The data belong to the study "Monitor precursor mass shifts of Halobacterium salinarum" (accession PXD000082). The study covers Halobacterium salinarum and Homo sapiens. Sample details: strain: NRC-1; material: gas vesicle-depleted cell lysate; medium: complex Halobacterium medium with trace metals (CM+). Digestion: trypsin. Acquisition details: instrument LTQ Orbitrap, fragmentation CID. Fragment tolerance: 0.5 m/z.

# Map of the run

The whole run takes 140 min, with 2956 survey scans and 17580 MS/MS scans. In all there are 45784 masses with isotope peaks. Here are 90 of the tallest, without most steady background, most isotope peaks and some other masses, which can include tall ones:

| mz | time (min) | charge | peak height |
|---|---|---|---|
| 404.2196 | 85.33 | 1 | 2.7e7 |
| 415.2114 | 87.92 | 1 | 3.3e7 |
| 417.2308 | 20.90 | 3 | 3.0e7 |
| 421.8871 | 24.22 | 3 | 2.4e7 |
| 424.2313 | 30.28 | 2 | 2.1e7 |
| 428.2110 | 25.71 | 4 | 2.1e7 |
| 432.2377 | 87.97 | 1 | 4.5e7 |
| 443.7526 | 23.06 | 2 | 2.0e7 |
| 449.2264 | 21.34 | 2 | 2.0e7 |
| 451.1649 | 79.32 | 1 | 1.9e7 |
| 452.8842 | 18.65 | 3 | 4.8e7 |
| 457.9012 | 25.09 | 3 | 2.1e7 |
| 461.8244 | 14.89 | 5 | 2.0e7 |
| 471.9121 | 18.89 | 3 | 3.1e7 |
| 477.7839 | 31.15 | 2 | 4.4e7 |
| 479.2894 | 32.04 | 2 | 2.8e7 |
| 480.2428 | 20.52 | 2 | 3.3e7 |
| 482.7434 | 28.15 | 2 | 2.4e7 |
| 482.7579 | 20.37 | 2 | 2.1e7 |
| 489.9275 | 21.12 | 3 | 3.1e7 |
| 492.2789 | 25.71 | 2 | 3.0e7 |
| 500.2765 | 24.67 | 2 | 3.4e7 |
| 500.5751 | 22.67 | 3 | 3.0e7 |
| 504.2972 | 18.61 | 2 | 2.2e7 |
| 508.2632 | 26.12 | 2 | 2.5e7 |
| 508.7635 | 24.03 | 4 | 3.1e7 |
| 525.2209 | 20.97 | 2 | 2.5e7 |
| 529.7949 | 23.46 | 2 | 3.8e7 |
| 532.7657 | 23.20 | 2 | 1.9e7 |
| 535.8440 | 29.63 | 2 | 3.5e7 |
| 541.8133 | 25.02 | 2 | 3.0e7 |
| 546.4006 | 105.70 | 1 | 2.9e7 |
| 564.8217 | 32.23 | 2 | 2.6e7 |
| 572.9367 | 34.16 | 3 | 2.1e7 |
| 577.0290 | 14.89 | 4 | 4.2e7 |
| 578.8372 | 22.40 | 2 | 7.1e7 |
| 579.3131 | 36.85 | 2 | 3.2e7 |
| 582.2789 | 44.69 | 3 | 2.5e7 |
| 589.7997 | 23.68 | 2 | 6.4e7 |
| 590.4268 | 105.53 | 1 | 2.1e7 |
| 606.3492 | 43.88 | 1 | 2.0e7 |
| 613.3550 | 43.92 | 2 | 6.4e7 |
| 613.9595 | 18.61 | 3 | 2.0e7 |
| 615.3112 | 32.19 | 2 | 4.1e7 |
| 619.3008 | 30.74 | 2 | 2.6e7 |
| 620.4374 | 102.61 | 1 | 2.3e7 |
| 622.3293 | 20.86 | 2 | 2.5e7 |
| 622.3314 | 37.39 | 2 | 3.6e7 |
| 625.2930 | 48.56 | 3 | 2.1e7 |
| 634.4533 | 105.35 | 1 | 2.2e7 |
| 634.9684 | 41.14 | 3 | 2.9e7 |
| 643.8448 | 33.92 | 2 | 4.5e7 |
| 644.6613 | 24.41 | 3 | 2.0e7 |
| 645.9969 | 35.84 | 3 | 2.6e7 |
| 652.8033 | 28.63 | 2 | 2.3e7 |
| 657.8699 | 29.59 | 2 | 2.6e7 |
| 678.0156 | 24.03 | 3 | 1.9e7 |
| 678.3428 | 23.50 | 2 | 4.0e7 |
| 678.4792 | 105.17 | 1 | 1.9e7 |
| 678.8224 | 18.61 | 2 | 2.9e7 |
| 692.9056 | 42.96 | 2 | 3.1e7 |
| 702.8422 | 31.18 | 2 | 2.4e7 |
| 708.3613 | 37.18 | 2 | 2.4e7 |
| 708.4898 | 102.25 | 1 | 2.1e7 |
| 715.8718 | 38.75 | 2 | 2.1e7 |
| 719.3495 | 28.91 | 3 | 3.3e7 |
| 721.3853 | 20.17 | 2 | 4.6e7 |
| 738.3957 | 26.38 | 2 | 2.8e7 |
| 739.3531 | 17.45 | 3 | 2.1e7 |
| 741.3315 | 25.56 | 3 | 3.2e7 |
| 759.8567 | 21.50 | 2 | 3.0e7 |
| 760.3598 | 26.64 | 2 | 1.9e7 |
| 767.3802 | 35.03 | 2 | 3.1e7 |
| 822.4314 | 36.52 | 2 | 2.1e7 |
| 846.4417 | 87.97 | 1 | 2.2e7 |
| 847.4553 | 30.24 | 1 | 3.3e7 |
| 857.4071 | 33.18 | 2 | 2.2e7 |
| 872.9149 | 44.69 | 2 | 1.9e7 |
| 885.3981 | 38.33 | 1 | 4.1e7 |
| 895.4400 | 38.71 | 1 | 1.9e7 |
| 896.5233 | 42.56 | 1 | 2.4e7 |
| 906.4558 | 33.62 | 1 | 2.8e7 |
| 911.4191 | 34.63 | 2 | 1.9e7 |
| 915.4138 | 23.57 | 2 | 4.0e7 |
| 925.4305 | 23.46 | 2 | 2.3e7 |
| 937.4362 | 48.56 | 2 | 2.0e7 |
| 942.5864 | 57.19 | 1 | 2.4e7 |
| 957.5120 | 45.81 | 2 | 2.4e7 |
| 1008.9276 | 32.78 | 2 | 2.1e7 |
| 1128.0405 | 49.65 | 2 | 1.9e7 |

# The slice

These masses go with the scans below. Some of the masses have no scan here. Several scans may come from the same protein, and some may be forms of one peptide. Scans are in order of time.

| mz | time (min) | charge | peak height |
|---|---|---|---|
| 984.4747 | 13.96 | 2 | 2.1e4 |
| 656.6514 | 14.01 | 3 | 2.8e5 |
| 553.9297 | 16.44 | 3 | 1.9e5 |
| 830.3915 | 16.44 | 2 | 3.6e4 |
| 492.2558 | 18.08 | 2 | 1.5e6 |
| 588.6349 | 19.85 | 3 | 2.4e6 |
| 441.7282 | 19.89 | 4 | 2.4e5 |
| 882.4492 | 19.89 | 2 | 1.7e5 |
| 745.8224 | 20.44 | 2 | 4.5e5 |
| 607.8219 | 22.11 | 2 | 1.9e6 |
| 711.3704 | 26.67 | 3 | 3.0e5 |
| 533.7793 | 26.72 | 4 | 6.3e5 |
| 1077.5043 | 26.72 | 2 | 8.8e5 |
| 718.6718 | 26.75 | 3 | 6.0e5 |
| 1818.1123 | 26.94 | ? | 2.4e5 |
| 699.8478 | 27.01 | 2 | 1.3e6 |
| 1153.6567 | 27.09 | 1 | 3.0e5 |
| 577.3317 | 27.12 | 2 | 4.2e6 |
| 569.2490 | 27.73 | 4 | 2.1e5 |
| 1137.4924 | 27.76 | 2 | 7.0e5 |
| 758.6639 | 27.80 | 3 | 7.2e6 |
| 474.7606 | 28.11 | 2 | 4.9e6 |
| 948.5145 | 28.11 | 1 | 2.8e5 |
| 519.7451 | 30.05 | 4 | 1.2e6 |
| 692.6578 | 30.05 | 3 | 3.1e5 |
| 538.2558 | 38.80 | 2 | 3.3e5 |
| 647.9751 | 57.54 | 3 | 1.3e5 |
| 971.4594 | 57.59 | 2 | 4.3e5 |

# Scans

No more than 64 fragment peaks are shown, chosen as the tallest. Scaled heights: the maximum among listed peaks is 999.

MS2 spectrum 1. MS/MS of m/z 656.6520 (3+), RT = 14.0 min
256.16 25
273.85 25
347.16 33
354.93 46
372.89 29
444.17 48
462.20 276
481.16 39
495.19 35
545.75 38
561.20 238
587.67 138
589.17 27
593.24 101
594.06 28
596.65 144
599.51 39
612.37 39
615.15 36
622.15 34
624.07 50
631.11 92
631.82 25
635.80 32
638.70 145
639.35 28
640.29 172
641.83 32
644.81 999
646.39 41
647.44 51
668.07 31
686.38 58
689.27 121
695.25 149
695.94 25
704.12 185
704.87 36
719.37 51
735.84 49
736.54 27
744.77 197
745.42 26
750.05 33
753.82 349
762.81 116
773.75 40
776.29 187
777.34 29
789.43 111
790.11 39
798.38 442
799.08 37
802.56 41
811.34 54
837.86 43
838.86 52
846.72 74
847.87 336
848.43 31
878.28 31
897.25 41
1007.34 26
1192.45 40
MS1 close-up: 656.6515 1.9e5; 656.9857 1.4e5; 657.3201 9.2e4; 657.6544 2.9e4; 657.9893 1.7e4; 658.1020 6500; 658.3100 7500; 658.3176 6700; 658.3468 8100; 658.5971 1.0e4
Top candidate: DGTVASHPIEGQSQVDATR - firm
Labelled peaks:
- 347.16: y(3)
- 462.20: y(4)
- 481.16: y(9)++
- 545.75: y(10)++
- 561.20: y(5)
- 587.67: b(12)-H2O++
- 593.24: y(11)-H2O++ or y(17)-H2O+++
- 596.65: b(12)++
- 631.11: b(13)-H2O++
- 640.29: b(13)++ or a(7)
- 689.27: y(6)
- 695.25: b(14)-H2O++
- 704.12: b(14)++
- 719.37: y(13)++
- 744.77: b(15)-H2O++
- 753.82: b(15)++
- 762.81: y(14)++
- 776.29: y(7)
- 777.34: y(7) M+1
- 789.43: y(15)-H2O++
- 798.38: y(15)++
- 811.34: b(16)++
- 847.87: y(16)++
- 878.28: b(9)
- 1007.34: b(10)
- 1192.45: b(12)

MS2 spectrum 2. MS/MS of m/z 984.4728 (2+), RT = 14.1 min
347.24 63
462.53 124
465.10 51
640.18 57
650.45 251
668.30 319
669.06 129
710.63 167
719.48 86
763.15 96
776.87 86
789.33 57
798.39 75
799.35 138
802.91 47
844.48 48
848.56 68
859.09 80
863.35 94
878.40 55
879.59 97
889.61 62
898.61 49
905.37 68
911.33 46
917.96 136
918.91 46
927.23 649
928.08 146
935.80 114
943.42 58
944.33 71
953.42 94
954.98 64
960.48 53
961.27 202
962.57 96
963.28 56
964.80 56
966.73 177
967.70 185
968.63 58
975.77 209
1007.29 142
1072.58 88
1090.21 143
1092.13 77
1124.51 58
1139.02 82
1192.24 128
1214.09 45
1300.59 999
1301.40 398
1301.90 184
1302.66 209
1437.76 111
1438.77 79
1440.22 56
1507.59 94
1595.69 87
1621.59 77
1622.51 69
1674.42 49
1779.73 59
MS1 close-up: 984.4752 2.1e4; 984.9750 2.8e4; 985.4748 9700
Same neutral mass as scan 1, at another charge and at about the same time. Shared peaks include scan 1's b(9), b(10), b(12), y(3), y(13)++, y(14)++ and y(15)++.
Top candidate: DGTVASHPIEGQSQVDATR - firm
Labelled peaks:
- 347.24: y(3)
- 640.18: a(7)
- 668.30: b(7)
- 719.48: y(13)++
- 763.15: y(14)++
- 789.33: y(15)-H2O++
- 798.39: y(15)++
- 878.40: b(9)
- 898.61: y(17)++
- 917.96: y(18)-H2O++
- 927.23: y(18)++
- 943.42: y(9)-H2O
- 944.33: y(9)-NH3
- 961.27: y(9)
- 1007.29: b(10)
- 1090.21: y(10)
- 1192.24: b(12)
- 1300.59: y(12)
- 1301.40: y(12) M+1
- 1437.76: y(13)
- 1438.77: y(13) M+1
- 1507.59: y(14)-NH3
- 1595.69: y(15)
- 1621.59: b(16)
- 1622.51: b(16) M+1

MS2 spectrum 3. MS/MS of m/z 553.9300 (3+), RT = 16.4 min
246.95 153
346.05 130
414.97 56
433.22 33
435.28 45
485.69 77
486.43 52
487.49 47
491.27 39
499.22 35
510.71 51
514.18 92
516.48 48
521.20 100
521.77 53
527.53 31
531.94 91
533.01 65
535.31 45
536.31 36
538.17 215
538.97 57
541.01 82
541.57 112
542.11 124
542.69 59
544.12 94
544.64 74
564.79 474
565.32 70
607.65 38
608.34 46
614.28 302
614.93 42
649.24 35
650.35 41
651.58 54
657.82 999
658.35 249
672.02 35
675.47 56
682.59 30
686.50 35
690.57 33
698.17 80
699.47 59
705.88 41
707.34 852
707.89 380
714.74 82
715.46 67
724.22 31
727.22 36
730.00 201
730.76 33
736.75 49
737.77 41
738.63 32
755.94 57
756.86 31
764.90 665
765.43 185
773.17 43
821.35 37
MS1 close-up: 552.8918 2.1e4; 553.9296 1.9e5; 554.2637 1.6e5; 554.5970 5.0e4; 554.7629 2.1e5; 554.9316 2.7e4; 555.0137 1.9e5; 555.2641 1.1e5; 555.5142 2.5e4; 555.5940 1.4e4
Top candidate: MDVSVSATGHDNVTAR - firm
Labelled peaks:
- 246.95: b(2)
- 346.05: b(3)
- 514.18: b(5)-H2O
- 521.20: y(10)++
- 531.94: b(5)
- 541.57: b(11)-H2O++
- 564.79: y(11)++
- 614.28: y(12)++
- 657.82: y(13)++
- 707.34: y(14)++
- 764.90: y(15)++

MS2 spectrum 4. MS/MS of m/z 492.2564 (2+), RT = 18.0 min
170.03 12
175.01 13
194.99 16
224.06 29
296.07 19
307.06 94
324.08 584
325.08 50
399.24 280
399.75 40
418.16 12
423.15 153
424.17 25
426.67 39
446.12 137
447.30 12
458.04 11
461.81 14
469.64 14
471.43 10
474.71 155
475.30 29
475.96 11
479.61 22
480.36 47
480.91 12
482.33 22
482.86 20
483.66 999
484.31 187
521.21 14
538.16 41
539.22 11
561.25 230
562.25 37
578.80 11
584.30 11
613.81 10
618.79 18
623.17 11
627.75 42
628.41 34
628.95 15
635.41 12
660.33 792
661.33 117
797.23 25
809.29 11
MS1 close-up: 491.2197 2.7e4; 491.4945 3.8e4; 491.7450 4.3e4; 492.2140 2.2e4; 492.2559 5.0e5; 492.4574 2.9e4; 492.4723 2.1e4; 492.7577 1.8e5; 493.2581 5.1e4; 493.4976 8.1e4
Top candidate: WHVDGTIR - firm
Labelled peaks:
- 307.06: b(2)-NH3
- 324.08: b(2)
- 399.24: y(7)++
- 423.15: b(3)
- 424.17: b(3) M+1
- 446.12: y(4)
- 447.30: y(4) M+1
- 483.66: precursor-H2O++
- 538.16: b(4)
- 539.22: b(4) M+1
- 561.25: y(5)
- 562.25: y(5) M+1
- 660.33: y(6)
- 661.33: y(6) M+1
- 797.23: y(7)

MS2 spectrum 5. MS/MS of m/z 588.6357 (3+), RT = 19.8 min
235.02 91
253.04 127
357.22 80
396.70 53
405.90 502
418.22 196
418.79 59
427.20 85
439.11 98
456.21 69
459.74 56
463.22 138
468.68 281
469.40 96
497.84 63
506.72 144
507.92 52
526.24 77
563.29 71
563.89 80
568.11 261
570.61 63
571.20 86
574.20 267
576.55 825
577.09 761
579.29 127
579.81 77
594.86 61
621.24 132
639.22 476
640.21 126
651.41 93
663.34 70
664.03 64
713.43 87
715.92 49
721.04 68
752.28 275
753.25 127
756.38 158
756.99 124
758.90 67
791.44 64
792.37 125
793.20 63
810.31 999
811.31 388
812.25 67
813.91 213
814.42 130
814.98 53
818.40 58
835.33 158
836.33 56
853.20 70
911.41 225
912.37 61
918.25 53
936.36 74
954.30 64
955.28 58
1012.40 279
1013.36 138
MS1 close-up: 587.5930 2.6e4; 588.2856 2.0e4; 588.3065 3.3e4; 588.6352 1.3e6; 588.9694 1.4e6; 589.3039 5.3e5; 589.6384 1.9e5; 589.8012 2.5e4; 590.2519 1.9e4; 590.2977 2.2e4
Top candidate: HDADSIITTPHLGASTK - firm
Labelled peaks:
- 235.02: b(2)-H2O
- 253.04: b(2)
- 357.22: y(7)++
- 405.90: y(8)++
- 418.22: b(8)-H2O++
- 427.20: b(8)++
- 439.11: b(4)
- 456.21: y(9)++
- 463.22: y(5)
- 468.68: b(9)-H2O++
- 506.72: y(10)++
- 563.29: y(11)++
- 594.86: b(11)++
- 621.24: b(6)-H2O
- 639.22: b(6)
- 640.21: b(6) M+1
- 651.41: b(12)++
- 663.34: y(13)++
- 713.43: y(7)
- 721.04: y(14)++
- 752.28: b(7)
- 753.25: b(7) M+1
- 756.38: y(15)++
- 758.90: b(15)++
- 792.37: y(8)-H2O
- 793.20: y(8)-H2O M+1
- 810.31: y(8)
- 811.31: y(8) M+1
- 813.91: y(16)++
- 835.33: b(8)-H2O
- 836.33: b(8)-H2O M+1
- 853.20: b(8)
- 911.41: y(9)
- 912.37: y(9) M+1
- 936.36: b(9)-H2O
- 954.30: b(9)
- 1012.40: y(10)
- 1013.36: y(10) M+1

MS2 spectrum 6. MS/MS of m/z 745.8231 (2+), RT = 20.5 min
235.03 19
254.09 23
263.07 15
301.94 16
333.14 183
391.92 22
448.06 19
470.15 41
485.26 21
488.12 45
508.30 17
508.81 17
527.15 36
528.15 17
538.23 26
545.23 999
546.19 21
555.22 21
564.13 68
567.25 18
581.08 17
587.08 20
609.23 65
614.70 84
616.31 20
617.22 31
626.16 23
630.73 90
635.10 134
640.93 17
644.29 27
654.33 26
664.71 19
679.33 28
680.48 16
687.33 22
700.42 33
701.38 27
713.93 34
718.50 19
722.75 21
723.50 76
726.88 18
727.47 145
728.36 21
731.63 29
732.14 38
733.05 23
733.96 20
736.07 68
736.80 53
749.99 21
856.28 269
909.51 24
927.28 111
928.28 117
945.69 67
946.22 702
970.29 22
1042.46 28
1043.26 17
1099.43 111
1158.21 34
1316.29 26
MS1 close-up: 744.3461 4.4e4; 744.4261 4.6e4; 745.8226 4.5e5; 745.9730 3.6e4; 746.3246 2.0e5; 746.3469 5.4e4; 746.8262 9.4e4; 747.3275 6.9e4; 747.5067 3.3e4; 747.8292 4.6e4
Top candidate: DFEGDADPVPDGTR - firm
Labelled peaks:
- 235.03: a(2)
- 333.14: y(3)
- 391.92: b(3)
- 448.06: y(4)
- 527.15: y(5)-H2O
- 545.23: y(5)
- 564.13: b(5)
- 614.70: y(12)++
- 617.22: b(6)-H2O
- 626.16: y(6)-H2O
- 635.10: b(6)
- 644.29: y(6)
- 732.14: b(7)-H2O
- 733.05: b(7)-H2O M+1
- 736.80: precursor-H2O++
- 856.28: y(8)
- 927.28: y(9)
- 928.28: b(9)-H2O
- 946.22: b(9)
- 1042.46: y(10)
- 1099.43: y(11)
- 1158.21: b(11)
- 1316.29: b(13)

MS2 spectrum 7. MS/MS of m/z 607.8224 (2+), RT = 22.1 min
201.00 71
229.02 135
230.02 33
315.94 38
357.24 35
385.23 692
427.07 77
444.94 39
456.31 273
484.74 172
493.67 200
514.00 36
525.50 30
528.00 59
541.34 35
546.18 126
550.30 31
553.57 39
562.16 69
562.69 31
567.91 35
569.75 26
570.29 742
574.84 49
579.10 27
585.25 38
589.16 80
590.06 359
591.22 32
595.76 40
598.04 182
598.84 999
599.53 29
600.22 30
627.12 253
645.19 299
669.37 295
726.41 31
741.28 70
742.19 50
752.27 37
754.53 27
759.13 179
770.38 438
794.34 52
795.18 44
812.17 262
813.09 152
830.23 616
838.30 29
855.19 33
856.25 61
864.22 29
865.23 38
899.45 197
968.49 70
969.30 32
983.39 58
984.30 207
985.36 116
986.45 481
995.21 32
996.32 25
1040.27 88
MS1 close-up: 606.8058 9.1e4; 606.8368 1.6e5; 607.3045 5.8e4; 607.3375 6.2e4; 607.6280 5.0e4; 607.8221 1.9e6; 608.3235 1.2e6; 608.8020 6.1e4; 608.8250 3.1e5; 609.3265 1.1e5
Top candidate: DLSETVNAPIR - firm
Labelled peaks:
- 201.00: a(2)
- 229.02: b(2)
- 315.94: b(3)
- 385.23: y(3)
- 427.07: b(4)-H2O
- 456.31: y(4)
- 484.74: y(9)-H2O++
- 493.67: y(9)++
- 546.18: b(5)
- 550.30: y(10)++
- 570.29: y(5)
- 598.84: precursor-H2O++
- 645.19: b(6)
- 669.37: y(6)
- 741.28: b(7)-H2O
- 770.38: y(7)
- 830.23: b(8)
- 899.45: y(8)
- 968.49: y(9)-H2O
- 969.30: y(9)-H2O M+1
- 986.45: y(9)

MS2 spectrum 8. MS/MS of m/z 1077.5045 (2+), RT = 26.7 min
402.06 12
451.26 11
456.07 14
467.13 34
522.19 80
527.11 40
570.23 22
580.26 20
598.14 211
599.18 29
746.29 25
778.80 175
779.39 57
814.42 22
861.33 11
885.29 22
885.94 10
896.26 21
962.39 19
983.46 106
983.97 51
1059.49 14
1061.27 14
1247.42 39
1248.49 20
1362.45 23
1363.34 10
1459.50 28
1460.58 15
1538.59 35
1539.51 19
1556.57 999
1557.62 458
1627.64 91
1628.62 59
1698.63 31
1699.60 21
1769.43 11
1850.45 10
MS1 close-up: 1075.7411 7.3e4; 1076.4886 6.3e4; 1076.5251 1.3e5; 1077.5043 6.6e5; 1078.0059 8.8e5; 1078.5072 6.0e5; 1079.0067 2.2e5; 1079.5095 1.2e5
Top candidate: GMPVAAAPPDGEVTDEELAER - firm
Labelled peaks:
- 456.07: b(5)
- 527.11: b(6)
- 570.23: a(7)
- 580.26: b(7)-H2O
- 598.14: b(7)
- 746.29: y(6)
- 778.80: y(14)++
- 814.42: y(15)++
- 861.33: y(7)
- 885.29: y(17)++
- 962.39: y(8)
- 983.46: y(19)++
- 1247.42: y(11)
- 1248.49: y(11) M+1
- 1362.45: y(12)
- 1363.34: y(12) M+1
- 1459.50: y(13)
- 1460.58: y(13) M+1
- 1538.59: y(14)-H2O
- 1556.57: y(14)
- 1557.62: y(14) M+1
- 1627.64: y(15)
- 1628.62: y(15) M+1
- 1698.63: y(16)
- 1699.60: y(16) M+1

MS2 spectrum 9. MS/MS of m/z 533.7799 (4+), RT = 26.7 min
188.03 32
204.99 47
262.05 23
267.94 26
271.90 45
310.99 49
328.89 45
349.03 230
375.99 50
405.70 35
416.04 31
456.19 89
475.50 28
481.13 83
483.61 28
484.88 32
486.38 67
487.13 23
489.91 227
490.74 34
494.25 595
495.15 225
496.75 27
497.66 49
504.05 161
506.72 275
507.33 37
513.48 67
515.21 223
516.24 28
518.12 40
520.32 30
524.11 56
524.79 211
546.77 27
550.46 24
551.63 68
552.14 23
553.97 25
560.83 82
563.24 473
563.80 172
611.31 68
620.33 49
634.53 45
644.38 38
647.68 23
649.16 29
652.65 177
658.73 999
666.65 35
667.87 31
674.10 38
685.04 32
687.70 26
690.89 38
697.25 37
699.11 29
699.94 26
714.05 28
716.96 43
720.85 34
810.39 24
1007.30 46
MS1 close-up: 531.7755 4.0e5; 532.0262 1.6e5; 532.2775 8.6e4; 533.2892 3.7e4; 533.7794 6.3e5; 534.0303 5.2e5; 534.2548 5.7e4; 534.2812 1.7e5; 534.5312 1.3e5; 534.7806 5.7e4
Compared with scan 5, the neutral mass is about 368.21 Da heavier. The peaks in common include scan 5's y(8), y(9)++, y(10)++, y(11)++ and y(14)++.
Top candidate: ASPLHDADSIITTPHLGASTK - firm
Labelled peaks:
- 456.19: y(9)++
- 481.13: y(14)+++
- 504.05: b(10)++
- 506.72: y(10)++
- 560.83: b(11)++
- 563.24: y(11)++
- 658.73: y(19)+++
- 720.85: y(14)++
- 810.39: y(8)

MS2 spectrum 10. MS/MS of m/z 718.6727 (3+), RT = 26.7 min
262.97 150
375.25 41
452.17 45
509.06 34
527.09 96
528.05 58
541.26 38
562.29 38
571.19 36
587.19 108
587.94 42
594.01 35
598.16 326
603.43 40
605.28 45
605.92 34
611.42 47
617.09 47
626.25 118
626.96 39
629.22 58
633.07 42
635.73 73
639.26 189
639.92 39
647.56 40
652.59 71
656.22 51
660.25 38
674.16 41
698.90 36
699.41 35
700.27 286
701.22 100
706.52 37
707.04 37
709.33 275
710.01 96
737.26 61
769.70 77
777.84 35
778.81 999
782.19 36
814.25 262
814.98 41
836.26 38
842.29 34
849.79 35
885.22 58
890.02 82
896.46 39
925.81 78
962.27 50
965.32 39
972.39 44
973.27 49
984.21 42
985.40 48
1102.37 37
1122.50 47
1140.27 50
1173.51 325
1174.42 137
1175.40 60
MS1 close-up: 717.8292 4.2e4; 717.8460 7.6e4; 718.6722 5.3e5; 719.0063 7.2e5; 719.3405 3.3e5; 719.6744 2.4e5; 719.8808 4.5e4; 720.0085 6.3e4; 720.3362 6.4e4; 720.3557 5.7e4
Same neutral mass as scan 8, at another charge and at about the same time. The peaks in common include scan 8's b(6), b(7), y(14)++ and y(15)++.
Top candidate: GMPVAAAPPDGEVTDEELAER - good
Labelled peaks:
- 375.25: y(3)
- 527.09: b(6)
- 587.19: y(10)-H2O++ or y(10)-NH3++
- 598.16: b(7)
- 778.81: y(14)++
- 814.25: y(15)++
- 1173.51: y(10)-NH3
- 1174.42: y(10)-NH3 M+1

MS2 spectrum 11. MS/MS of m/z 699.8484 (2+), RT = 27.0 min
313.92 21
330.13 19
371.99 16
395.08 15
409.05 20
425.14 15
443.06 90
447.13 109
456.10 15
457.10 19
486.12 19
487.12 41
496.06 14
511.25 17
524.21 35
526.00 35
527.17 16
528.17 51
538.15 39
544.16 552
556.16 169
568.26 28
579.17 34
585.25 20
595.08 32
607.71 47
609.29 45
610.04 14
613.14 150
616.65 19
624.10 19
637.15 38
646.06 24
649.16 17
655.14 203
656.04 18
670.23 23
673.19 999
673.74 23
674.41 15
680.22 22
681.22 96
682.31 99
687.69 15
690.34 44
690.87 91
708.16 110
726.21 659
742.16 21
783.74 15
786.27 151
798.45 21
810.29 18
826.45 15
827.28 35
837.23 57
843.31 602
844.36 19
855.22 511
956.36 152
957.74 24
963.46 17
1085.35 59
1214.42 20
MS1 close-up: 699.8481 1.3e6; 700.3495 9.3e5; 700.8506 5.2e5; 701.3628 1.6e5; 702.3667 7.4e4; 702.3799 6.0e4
Top candidate: LAEELGIEPHQY - firm
Labelled peaks:
- 313.92: b(3)
- 443.06: b(4)
- 447.13: y(3)
- 528.17: a(5)
- 538.15: b(5)-H2O
- 544.16: y(4)
- 556.16: b(5)
- 585.25: a(6)
- 607.71: y(10)++
- 613.14: b(6)
- 655.14: y(5)-H2O
- 656.04: y(5)-H2O M+1
- 673.19: y(5)
- 690.87: precursor-H2O++
- 708.16: b(7)-H2O
- 726.21: b(7)
- 786.27: y(6)
- 827.28: a(8)
- 837.23: b(8)-H2O
- 843.31: y(7)
- 844.36: y(7) M+1
- 855.22: b(8)
- 956.36: y(8)
- 1085.35: y(9)
- 1214.42: y(10)

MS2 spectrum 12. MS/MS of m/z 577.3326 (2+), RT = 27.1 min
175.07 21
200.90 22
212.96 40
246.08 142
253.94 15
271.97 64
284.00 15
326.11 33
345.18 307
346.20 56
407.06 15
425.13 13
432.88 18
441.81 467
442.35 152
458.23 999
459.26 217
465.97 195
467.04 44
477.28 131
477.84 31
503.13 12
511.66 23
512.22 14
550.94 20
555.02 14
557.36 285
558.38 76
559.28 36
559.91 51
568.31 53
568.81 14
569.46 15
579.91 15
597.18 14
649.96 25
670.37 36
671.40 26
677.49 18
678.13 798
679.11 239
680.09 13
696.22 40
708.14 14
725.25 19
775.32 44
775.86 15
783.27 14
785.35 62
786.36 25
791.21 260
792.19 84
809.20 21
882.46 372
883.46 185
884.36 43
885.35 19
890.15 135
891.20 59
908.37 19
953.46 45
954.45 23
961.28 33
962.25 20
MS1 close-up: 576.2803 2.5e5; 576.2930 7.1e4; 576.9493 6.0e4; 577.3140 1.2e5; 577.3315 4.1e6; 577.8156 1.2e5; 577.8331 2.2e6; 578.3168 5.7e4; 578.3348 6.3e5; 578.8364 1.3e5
Top candidate: EAAPDLVIVAR - firm
Labelled peaks:
- 175.07: y(1)
- 200.90: b(2)
- 246.08: y(2)
- 271.97: b(3)
- 345.18: y(3)
- 441.81: y(8)++
- 458.23: y(4)
- 459.26: y(4) M+1
- 465.97: b(5)-H2O
- 467.04: b(5)-H2O M+1
- 477.28: y(9)++
- 557.36: y(5)
- 558.38: y(5) M+1
- 568.31: precursor-H2O++
- 597.18: b(6)
- 670.37: y(6)
- 696.22: b(7)
- 785.35: y(7)
- 786.36: y(7) M+1
- 791.21: b(8)-H2O
- 792.19: b(8)-H2O M+1
- 882.46: y(8)
- 883.46: y(8) M+1
- 953.46: y(9)
- 954.45: y(9) M+1

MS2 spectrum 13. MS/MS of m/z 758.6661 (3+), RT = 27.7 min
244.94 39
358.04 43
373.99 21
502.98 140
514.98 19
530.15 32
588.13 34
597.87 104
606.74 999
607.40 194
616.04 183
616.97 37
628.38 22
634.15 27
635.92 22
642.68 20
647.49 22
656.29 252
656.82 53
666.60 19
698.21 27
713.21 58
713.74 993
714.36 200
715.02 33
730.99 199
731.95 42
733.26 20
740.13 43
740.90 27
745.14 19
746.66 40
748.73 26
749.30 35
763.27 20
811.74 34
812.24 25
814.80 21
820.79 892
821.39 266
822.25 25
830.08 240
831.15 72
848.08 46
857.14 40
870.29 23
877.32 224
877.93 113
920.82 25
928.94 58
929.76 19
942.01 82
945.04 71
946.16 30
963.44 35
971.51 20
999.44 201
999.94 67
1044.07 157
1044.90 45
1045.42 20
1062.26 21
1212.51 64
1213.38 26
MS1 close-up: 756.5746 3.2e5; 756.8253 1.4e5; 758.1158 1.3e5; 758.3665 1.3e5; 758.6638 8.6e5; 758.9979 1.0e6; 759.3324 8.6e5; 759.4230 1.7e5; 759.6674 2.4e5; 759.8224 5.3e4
Top candidate: EFDELDVDVPSGTGDDAEHAR - firm
Labelled peaks:
- 597.87: y(12)-H2O++
- 606.74: y(12)++
- 634.15: b(5)
- 656.29: y(13)++
- 698.21: y(6)
- 713.74: y(14)++
- 749.30: b(6)
- 820.79: y(16)++
- 870.29: y(8)
- 877.32: y(17)++
- 942.01: y(18)++
- 963.44: b(8)
- 971.51: y(9)
- 999.44: y(19)++
- 1212.51: y(12)
- 1213.38: y(12) M+1

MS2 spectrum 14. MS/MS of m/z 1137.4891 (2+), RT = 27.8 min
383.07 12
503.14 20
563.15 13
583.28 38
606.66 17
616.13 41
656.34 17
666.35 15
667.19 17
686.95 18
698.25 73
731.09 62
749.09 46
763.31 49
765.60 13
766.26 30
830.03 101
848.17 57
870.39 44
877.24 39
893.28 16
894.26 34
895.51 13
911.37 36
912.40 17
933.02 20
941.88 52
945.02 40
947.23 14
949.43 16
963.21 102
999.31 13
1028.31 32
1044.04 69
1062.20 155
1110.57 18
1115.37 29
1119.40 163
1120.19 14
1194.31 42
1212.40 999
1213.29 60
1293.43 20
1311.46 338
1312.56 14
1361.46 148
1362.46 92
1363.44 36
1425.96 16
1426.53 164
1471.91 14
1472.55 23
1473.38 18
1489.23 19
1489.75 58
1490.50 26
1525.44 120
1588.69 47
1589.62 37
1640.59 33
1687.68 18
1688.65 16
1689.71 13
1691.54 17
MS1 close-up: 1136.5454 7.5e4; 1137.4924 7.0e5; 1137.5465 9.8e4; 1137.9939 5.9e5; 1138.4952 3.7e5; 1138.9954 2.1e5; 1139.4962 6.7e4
The same neutral mass as scan 13, at another charge and at about the same time. Shared peaks include that scan's b(6), b(8), y(6), y(8), y(12), y(17)++ and y(18)++.
Top candidate: EFDELDVDVPSGTGDDAEHAR - firm
Labelled peaks:
- 383.07: y(3)
- 503.14: b(4)-H2O
- 583.28: y(5)
- 616.13: b(5)-H2O
- 698.25: y(6)
- 731.09: b(6)-H2O
- 749.09: b(6)
- 763.31: y(15)++
- 830.03: b(7)-H2O
- 848.17: b(7)
- 870.39: y(8)
- 877.24: y(17)++
- 941.88: y(18)++
- 963.21: b(8)
- 1028.31: y(10)
- 1062.20: b(9)
- 1115.37: y(11)
- 1194.31: y(12)-H2O
- 1212.40: y(12)
- 1213.29: y(12) M+1
- 1311.46: y(13)
- 1312.56: y(13) M+1
- 1426.53: y(14)
- 1525.44: y(15)
- 1640.59: y(16)
- 1691.54: b(16)

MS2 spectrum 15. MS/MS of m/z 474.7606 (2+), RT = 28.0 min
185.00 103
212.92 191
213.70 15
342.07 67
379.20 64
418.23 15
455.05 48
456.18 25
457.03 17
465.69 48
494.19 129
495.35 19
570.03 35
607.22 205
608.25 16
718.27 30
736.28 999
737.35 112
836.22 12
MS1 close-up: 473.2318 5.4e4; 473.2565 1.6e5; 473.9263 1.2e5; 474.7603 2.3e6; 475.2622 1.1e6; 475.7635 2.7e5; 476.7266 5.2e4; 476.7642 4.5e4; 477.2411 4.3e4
Top candidate: LVEIDGFR - firm
Labelled peaks:
- 185.00: a(2)
- 212.92: b(2)
- 342.07: b(3)
- 379.20: y(3)
- 455.05: b(4)
- 465.69: precursor-H2O++
- 494.19: y(4)
- 495.35: y(4) M+1
- 570.03: b(5)
- 607.22: y(5)
- 608.25: y(5) M+1
- 718.27: y(6)-H2O
- 736.28: y(6)
- 737.35: y(6) M+1

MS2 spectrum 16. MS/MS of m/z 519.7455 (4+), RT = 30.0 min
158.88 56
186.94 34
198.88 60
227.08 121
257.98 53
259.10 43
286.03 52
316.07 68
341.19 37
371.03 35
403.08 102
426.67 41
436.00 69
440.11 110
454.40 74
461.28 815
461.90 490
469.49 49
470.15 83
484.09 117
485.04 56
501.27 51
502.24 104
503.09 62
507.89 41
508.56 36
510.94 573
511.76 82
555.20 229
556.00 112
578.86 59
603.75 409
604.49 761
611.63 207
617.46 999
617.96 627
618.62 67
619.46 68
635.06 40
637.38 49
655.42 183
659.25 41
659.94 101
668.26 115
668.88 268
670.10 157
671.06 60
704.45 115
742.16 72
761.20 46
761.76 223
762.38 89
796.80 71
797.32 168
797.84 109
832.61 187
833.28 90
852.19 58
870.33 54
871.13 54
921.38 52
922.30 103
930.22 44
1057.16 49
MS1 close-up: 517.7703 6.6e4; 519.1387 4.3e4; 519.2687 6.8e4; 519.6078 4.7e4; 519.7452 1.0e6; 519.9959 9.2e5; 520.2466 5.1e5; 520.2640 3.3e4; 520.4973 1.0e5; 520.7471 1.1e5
Top candidate: ILDAAADAEWVPEHMHDR - firm
Labelled peaks:
- 158.88: immonium W
- 227.08: b(2)
- 403.08: y(9)+++
- 426.67: b(9)-H2O++
- 461.28: y(7)++
- 484.09: b(5)
- 510.94: y(8)++
- 555.20: b(6)
- 603.75: y(9)++
- 617.46: y(16)+++
- 617.96: b(12)-H2O++
- 668.26: y(10)++
- 761.76: y(12)++
- 797.32: y(13)++
- 832.61: y(14)++
- 870.33: b(9)
- 921.38: y(7)

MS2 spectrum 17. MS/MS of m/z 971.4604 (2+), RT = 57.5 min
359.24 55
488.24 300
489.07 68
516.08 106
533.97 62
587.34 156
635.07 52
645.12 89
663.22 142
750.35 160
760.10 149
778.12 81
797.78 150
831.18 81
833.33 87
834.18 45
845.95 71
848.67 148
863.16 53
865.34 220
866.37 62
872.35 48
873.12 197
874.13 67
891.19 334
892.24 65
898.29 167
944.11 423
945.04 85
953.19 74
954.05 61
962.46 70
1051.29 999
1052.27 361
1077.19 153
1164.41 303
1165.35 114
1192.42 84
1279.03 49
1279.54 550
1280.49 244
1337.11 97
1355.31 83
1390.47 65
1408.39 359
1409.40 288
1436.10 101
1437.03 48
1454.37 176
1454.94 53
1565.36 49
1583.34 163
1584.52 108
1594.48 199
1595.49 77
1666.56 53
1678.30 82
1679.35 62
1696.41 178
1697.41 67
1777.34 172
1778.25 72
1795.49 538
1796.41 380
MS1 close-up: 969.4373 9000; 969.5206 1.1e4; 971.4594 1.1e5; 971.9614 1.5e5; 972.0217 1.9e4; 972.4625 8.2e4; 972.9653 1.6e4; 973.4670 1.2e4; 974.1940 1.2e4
Top candidate: EFAWEDLADDYVELVK - firm
Labelled peaks:
- 359.24: y(3)
- 488.24: y(4)
- 489.07: y(4) M+1
- 516.08: b(4)-H2O
- 533.97: b(4)
- 587.34: y(5)
- 635.07: a(5)
- 645.12: b(5)-H2O
- 663.22: b(5)
- 750.35: y(6)
- 760.10: b(6)-H2O
- 778.12: b(6)
- 797.78: y(13)++
- 833.33: y(14)++
- 863.16: a(7)
- 865.34: y(7)
- 866.37: y(7) M+1
- 873.12: b(7)-H2O
- 874.13: b(7)-H2O M+1
- 891.19: b(7)
- 892.24: b(7) M+1
- 944.11: b(8)-H2O
- 945.04: b(8)-H2O M+1
- 1051.29: y(9)
- 1052.27: y(9) M+1
- 1077.19: b(9)
- 1164.41: y(10)
- 1165.35: y(10) M+1
- 1192.42: b(10)
- 1279.54: y(11)
- 1280.49: y(11) M+1
- 1355.31: b(11)
- 1390.47: y(12)-H2O
- 1408.39: y(12)
- 1409.40: y(12) M+1
- 1454.37: b(12)
- 1565.36: b(13)-H2O
- 1583.34: b(13)
- 1584.52: b(13) M+1
- 1594.48: y(13)
- 1595.49: y(13) M+1
- 1696.41: b(14)
- 1697.41: b(14) M+1
- 1795.49: b(15)
- 1796.41: b(15) M+1

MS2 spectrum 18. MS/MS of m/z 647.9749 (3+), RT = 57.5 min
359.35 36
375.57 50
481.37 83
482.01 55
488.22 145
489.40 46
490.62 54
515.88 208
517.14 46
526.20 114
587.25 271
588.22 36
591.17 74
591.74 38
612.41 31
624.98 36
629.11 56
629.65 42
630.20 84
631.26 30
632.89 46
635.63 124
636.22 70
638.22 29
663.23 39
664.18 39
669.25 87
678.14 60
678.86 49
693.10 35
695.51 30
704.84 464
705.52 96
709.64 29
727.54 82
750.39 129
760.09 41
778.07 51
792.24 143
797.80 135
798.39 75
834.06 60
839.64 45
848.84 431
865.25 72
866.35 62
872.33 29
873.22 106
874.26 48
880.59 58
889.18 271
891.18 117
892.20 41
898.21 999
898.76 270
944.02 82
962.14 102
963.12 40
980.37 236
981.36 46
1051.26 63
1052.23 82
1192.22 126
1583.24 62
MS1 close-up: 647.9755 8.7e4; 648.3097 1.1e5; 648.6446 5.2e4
Same neutral mass as scan 17, at another charge and at about the same time. Shared peaks include scan 17's b(10), y(3), y(4), y(5), y(6), y(7), y(9) and y(13)++.
Top candidate: EFAWEDLADDYVELVK - firm
Labelled peaks:
- 359.35: y(3)
- 375.57: y(6)++
- 488.22: y(4)
- 489.40: y(4) M+1
- 490.62: y(8)++
- 526.20: y(9)++
- 587.25: y(5)
- 588.22: y(5) M+1
- 663.23: b(5)
- 669.25: b(11)-H2O++
- 678.14: b(11)++
- 704.84: y(12)++
- 727.54: b(12)++
- 750.39: y(6)
- 760.09: b(6)-H2O
- 778.07: b(6)
- 792.24: b(13)++
- 797.80: y(13)++
- 848.84: b(14)++
- 865.25: y(7)
- 873.22: b(7)-H2O
- 874.26: b(7)-H2O M+1
- 889.18: b(15)-H2O++
- 891.18: b(7)
- 892.20: b(7) M+1
- 898.21: b(15)++
- 962.14: b(8)
- 963.12: b(8) M+1
- 980.37: y(8)
- 981.36: y(8) M+1
- 1051.26: y(9)
- 1192.22: b(10)

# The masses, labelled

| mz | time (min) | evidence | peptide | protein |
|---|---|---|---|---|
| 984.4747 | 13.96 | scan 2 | DGTVASHPIEGQSQVDATR | idi |
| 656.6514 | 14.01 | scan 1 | DGTVASHPIEGQSQVDATR | idi |
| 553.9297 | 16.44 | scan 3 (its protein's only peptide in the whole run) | MDVSVSATGHDNVTAR | DUF371 family protein (Q9HS57) (rests on one peptide) |
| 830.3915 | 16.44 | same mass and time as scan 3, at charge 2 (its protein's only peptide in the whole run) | MDVSVSATGHDNVTAR | DUF371 family protein (Q9HS57) (rests on one peptide) |
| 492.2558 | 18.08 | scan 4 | WHVDGTIR | Uncharacterized protein (Q9HQ60) |
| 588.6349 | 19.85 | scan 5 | HDADSIITTPHLGASTK | serA1 |
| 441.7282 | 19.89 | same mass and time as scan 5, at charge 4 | HDADSIITTPHLGASTK | serA1 |
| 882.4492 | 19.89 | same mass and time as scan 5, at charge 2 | HDADSIITTPHLGASTK | serA1 |
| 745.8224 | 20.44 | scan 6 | DFEGDADPVPDGTR | idi |
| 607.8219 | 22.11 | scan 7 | DLSETVNAPIR | valS |
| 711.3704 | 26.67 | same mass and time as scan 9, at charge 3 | ASPLHDADSIITTPHLGASTK | serA1 |
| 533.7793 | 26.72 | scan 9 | ASPLHDADSIITTPHLGASTK | serA1 |
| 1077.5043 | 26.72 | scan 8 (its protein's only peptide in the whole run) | GMPVAAAPPDGEVTDEELAER | tfe (rests on one peptide) |
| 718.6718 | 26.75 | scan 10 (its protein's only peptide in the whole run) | GMPVAAAPPDGEVTDEELAER | tfe (rests on one peptide) |
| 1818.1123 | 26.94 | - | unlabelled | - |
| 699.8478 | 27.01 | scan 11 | LAEELGIEPHQY | idi |
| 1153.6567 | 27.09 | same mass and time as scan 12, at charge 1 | EAAPDLVIVAR | serA1 |
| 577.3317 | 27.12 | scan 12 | EAAPDLVIVAR | serA1 |
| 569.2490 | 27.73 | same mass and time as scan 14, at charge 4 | EFDELDVDVPSGTGDDAEHAR | Uncharacterized protein (Q9HQ60) |
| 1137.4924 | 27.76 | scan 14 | EFDELDVDVPSGTGDDAEHAR | Uncharacterized protein (Q9HQ60) |
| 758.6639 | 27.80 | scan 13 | EFDELDVDVPSGTGDDAEHAR | Uncharacterized protein (Q9HQ60) |
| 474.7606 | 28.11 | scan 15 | LVEIDGFR | serA1 |
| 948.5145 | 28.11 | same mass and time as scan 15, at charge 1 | LVEIDGFR | serA1 |
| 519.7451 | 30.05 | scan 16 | ILDAAADAEWVPEHMHDR | valS |
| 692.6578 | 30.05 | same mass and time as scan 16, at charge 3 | ILDAAADAEWVPEHMHDR | valS |
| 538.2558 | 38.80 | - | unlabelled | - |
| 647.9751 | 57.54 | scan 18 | EFAWEDLADDYVELVK | valS |
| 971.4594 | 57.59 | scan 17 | EFAWEDLADDYVELVK | valS |

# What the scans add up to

- Scans 1, 2, 6 and 11: 3 peptides of Isopentenyl-diphosphate Delta-isomerase (idi, Q9HP40). These scans cover residues 89-107, 110-121 and 199-212 of its 213 residues.
- Scans 4, 13 and 14: 2 peptides of Uncharacterized protein (VNG_1314H, Q9HQ60). These scans cover residues 38-66 of its 73 residues.
- Scans 5, 9, 12 and 15: 4 peptides of D-3-phosphoglycerate dehydrogenase (serA1, Q9HMR0). These scans cover residues 59-69, 263-283 and 436-443 of its 527 residues.
- Scans 7, 16, 17 and 18: 3 peptides of Valine--tRNA ligase (valS, Q9HMG9). These scans cover residues 365-382, 641-656 and 772-782 of its 881 residues.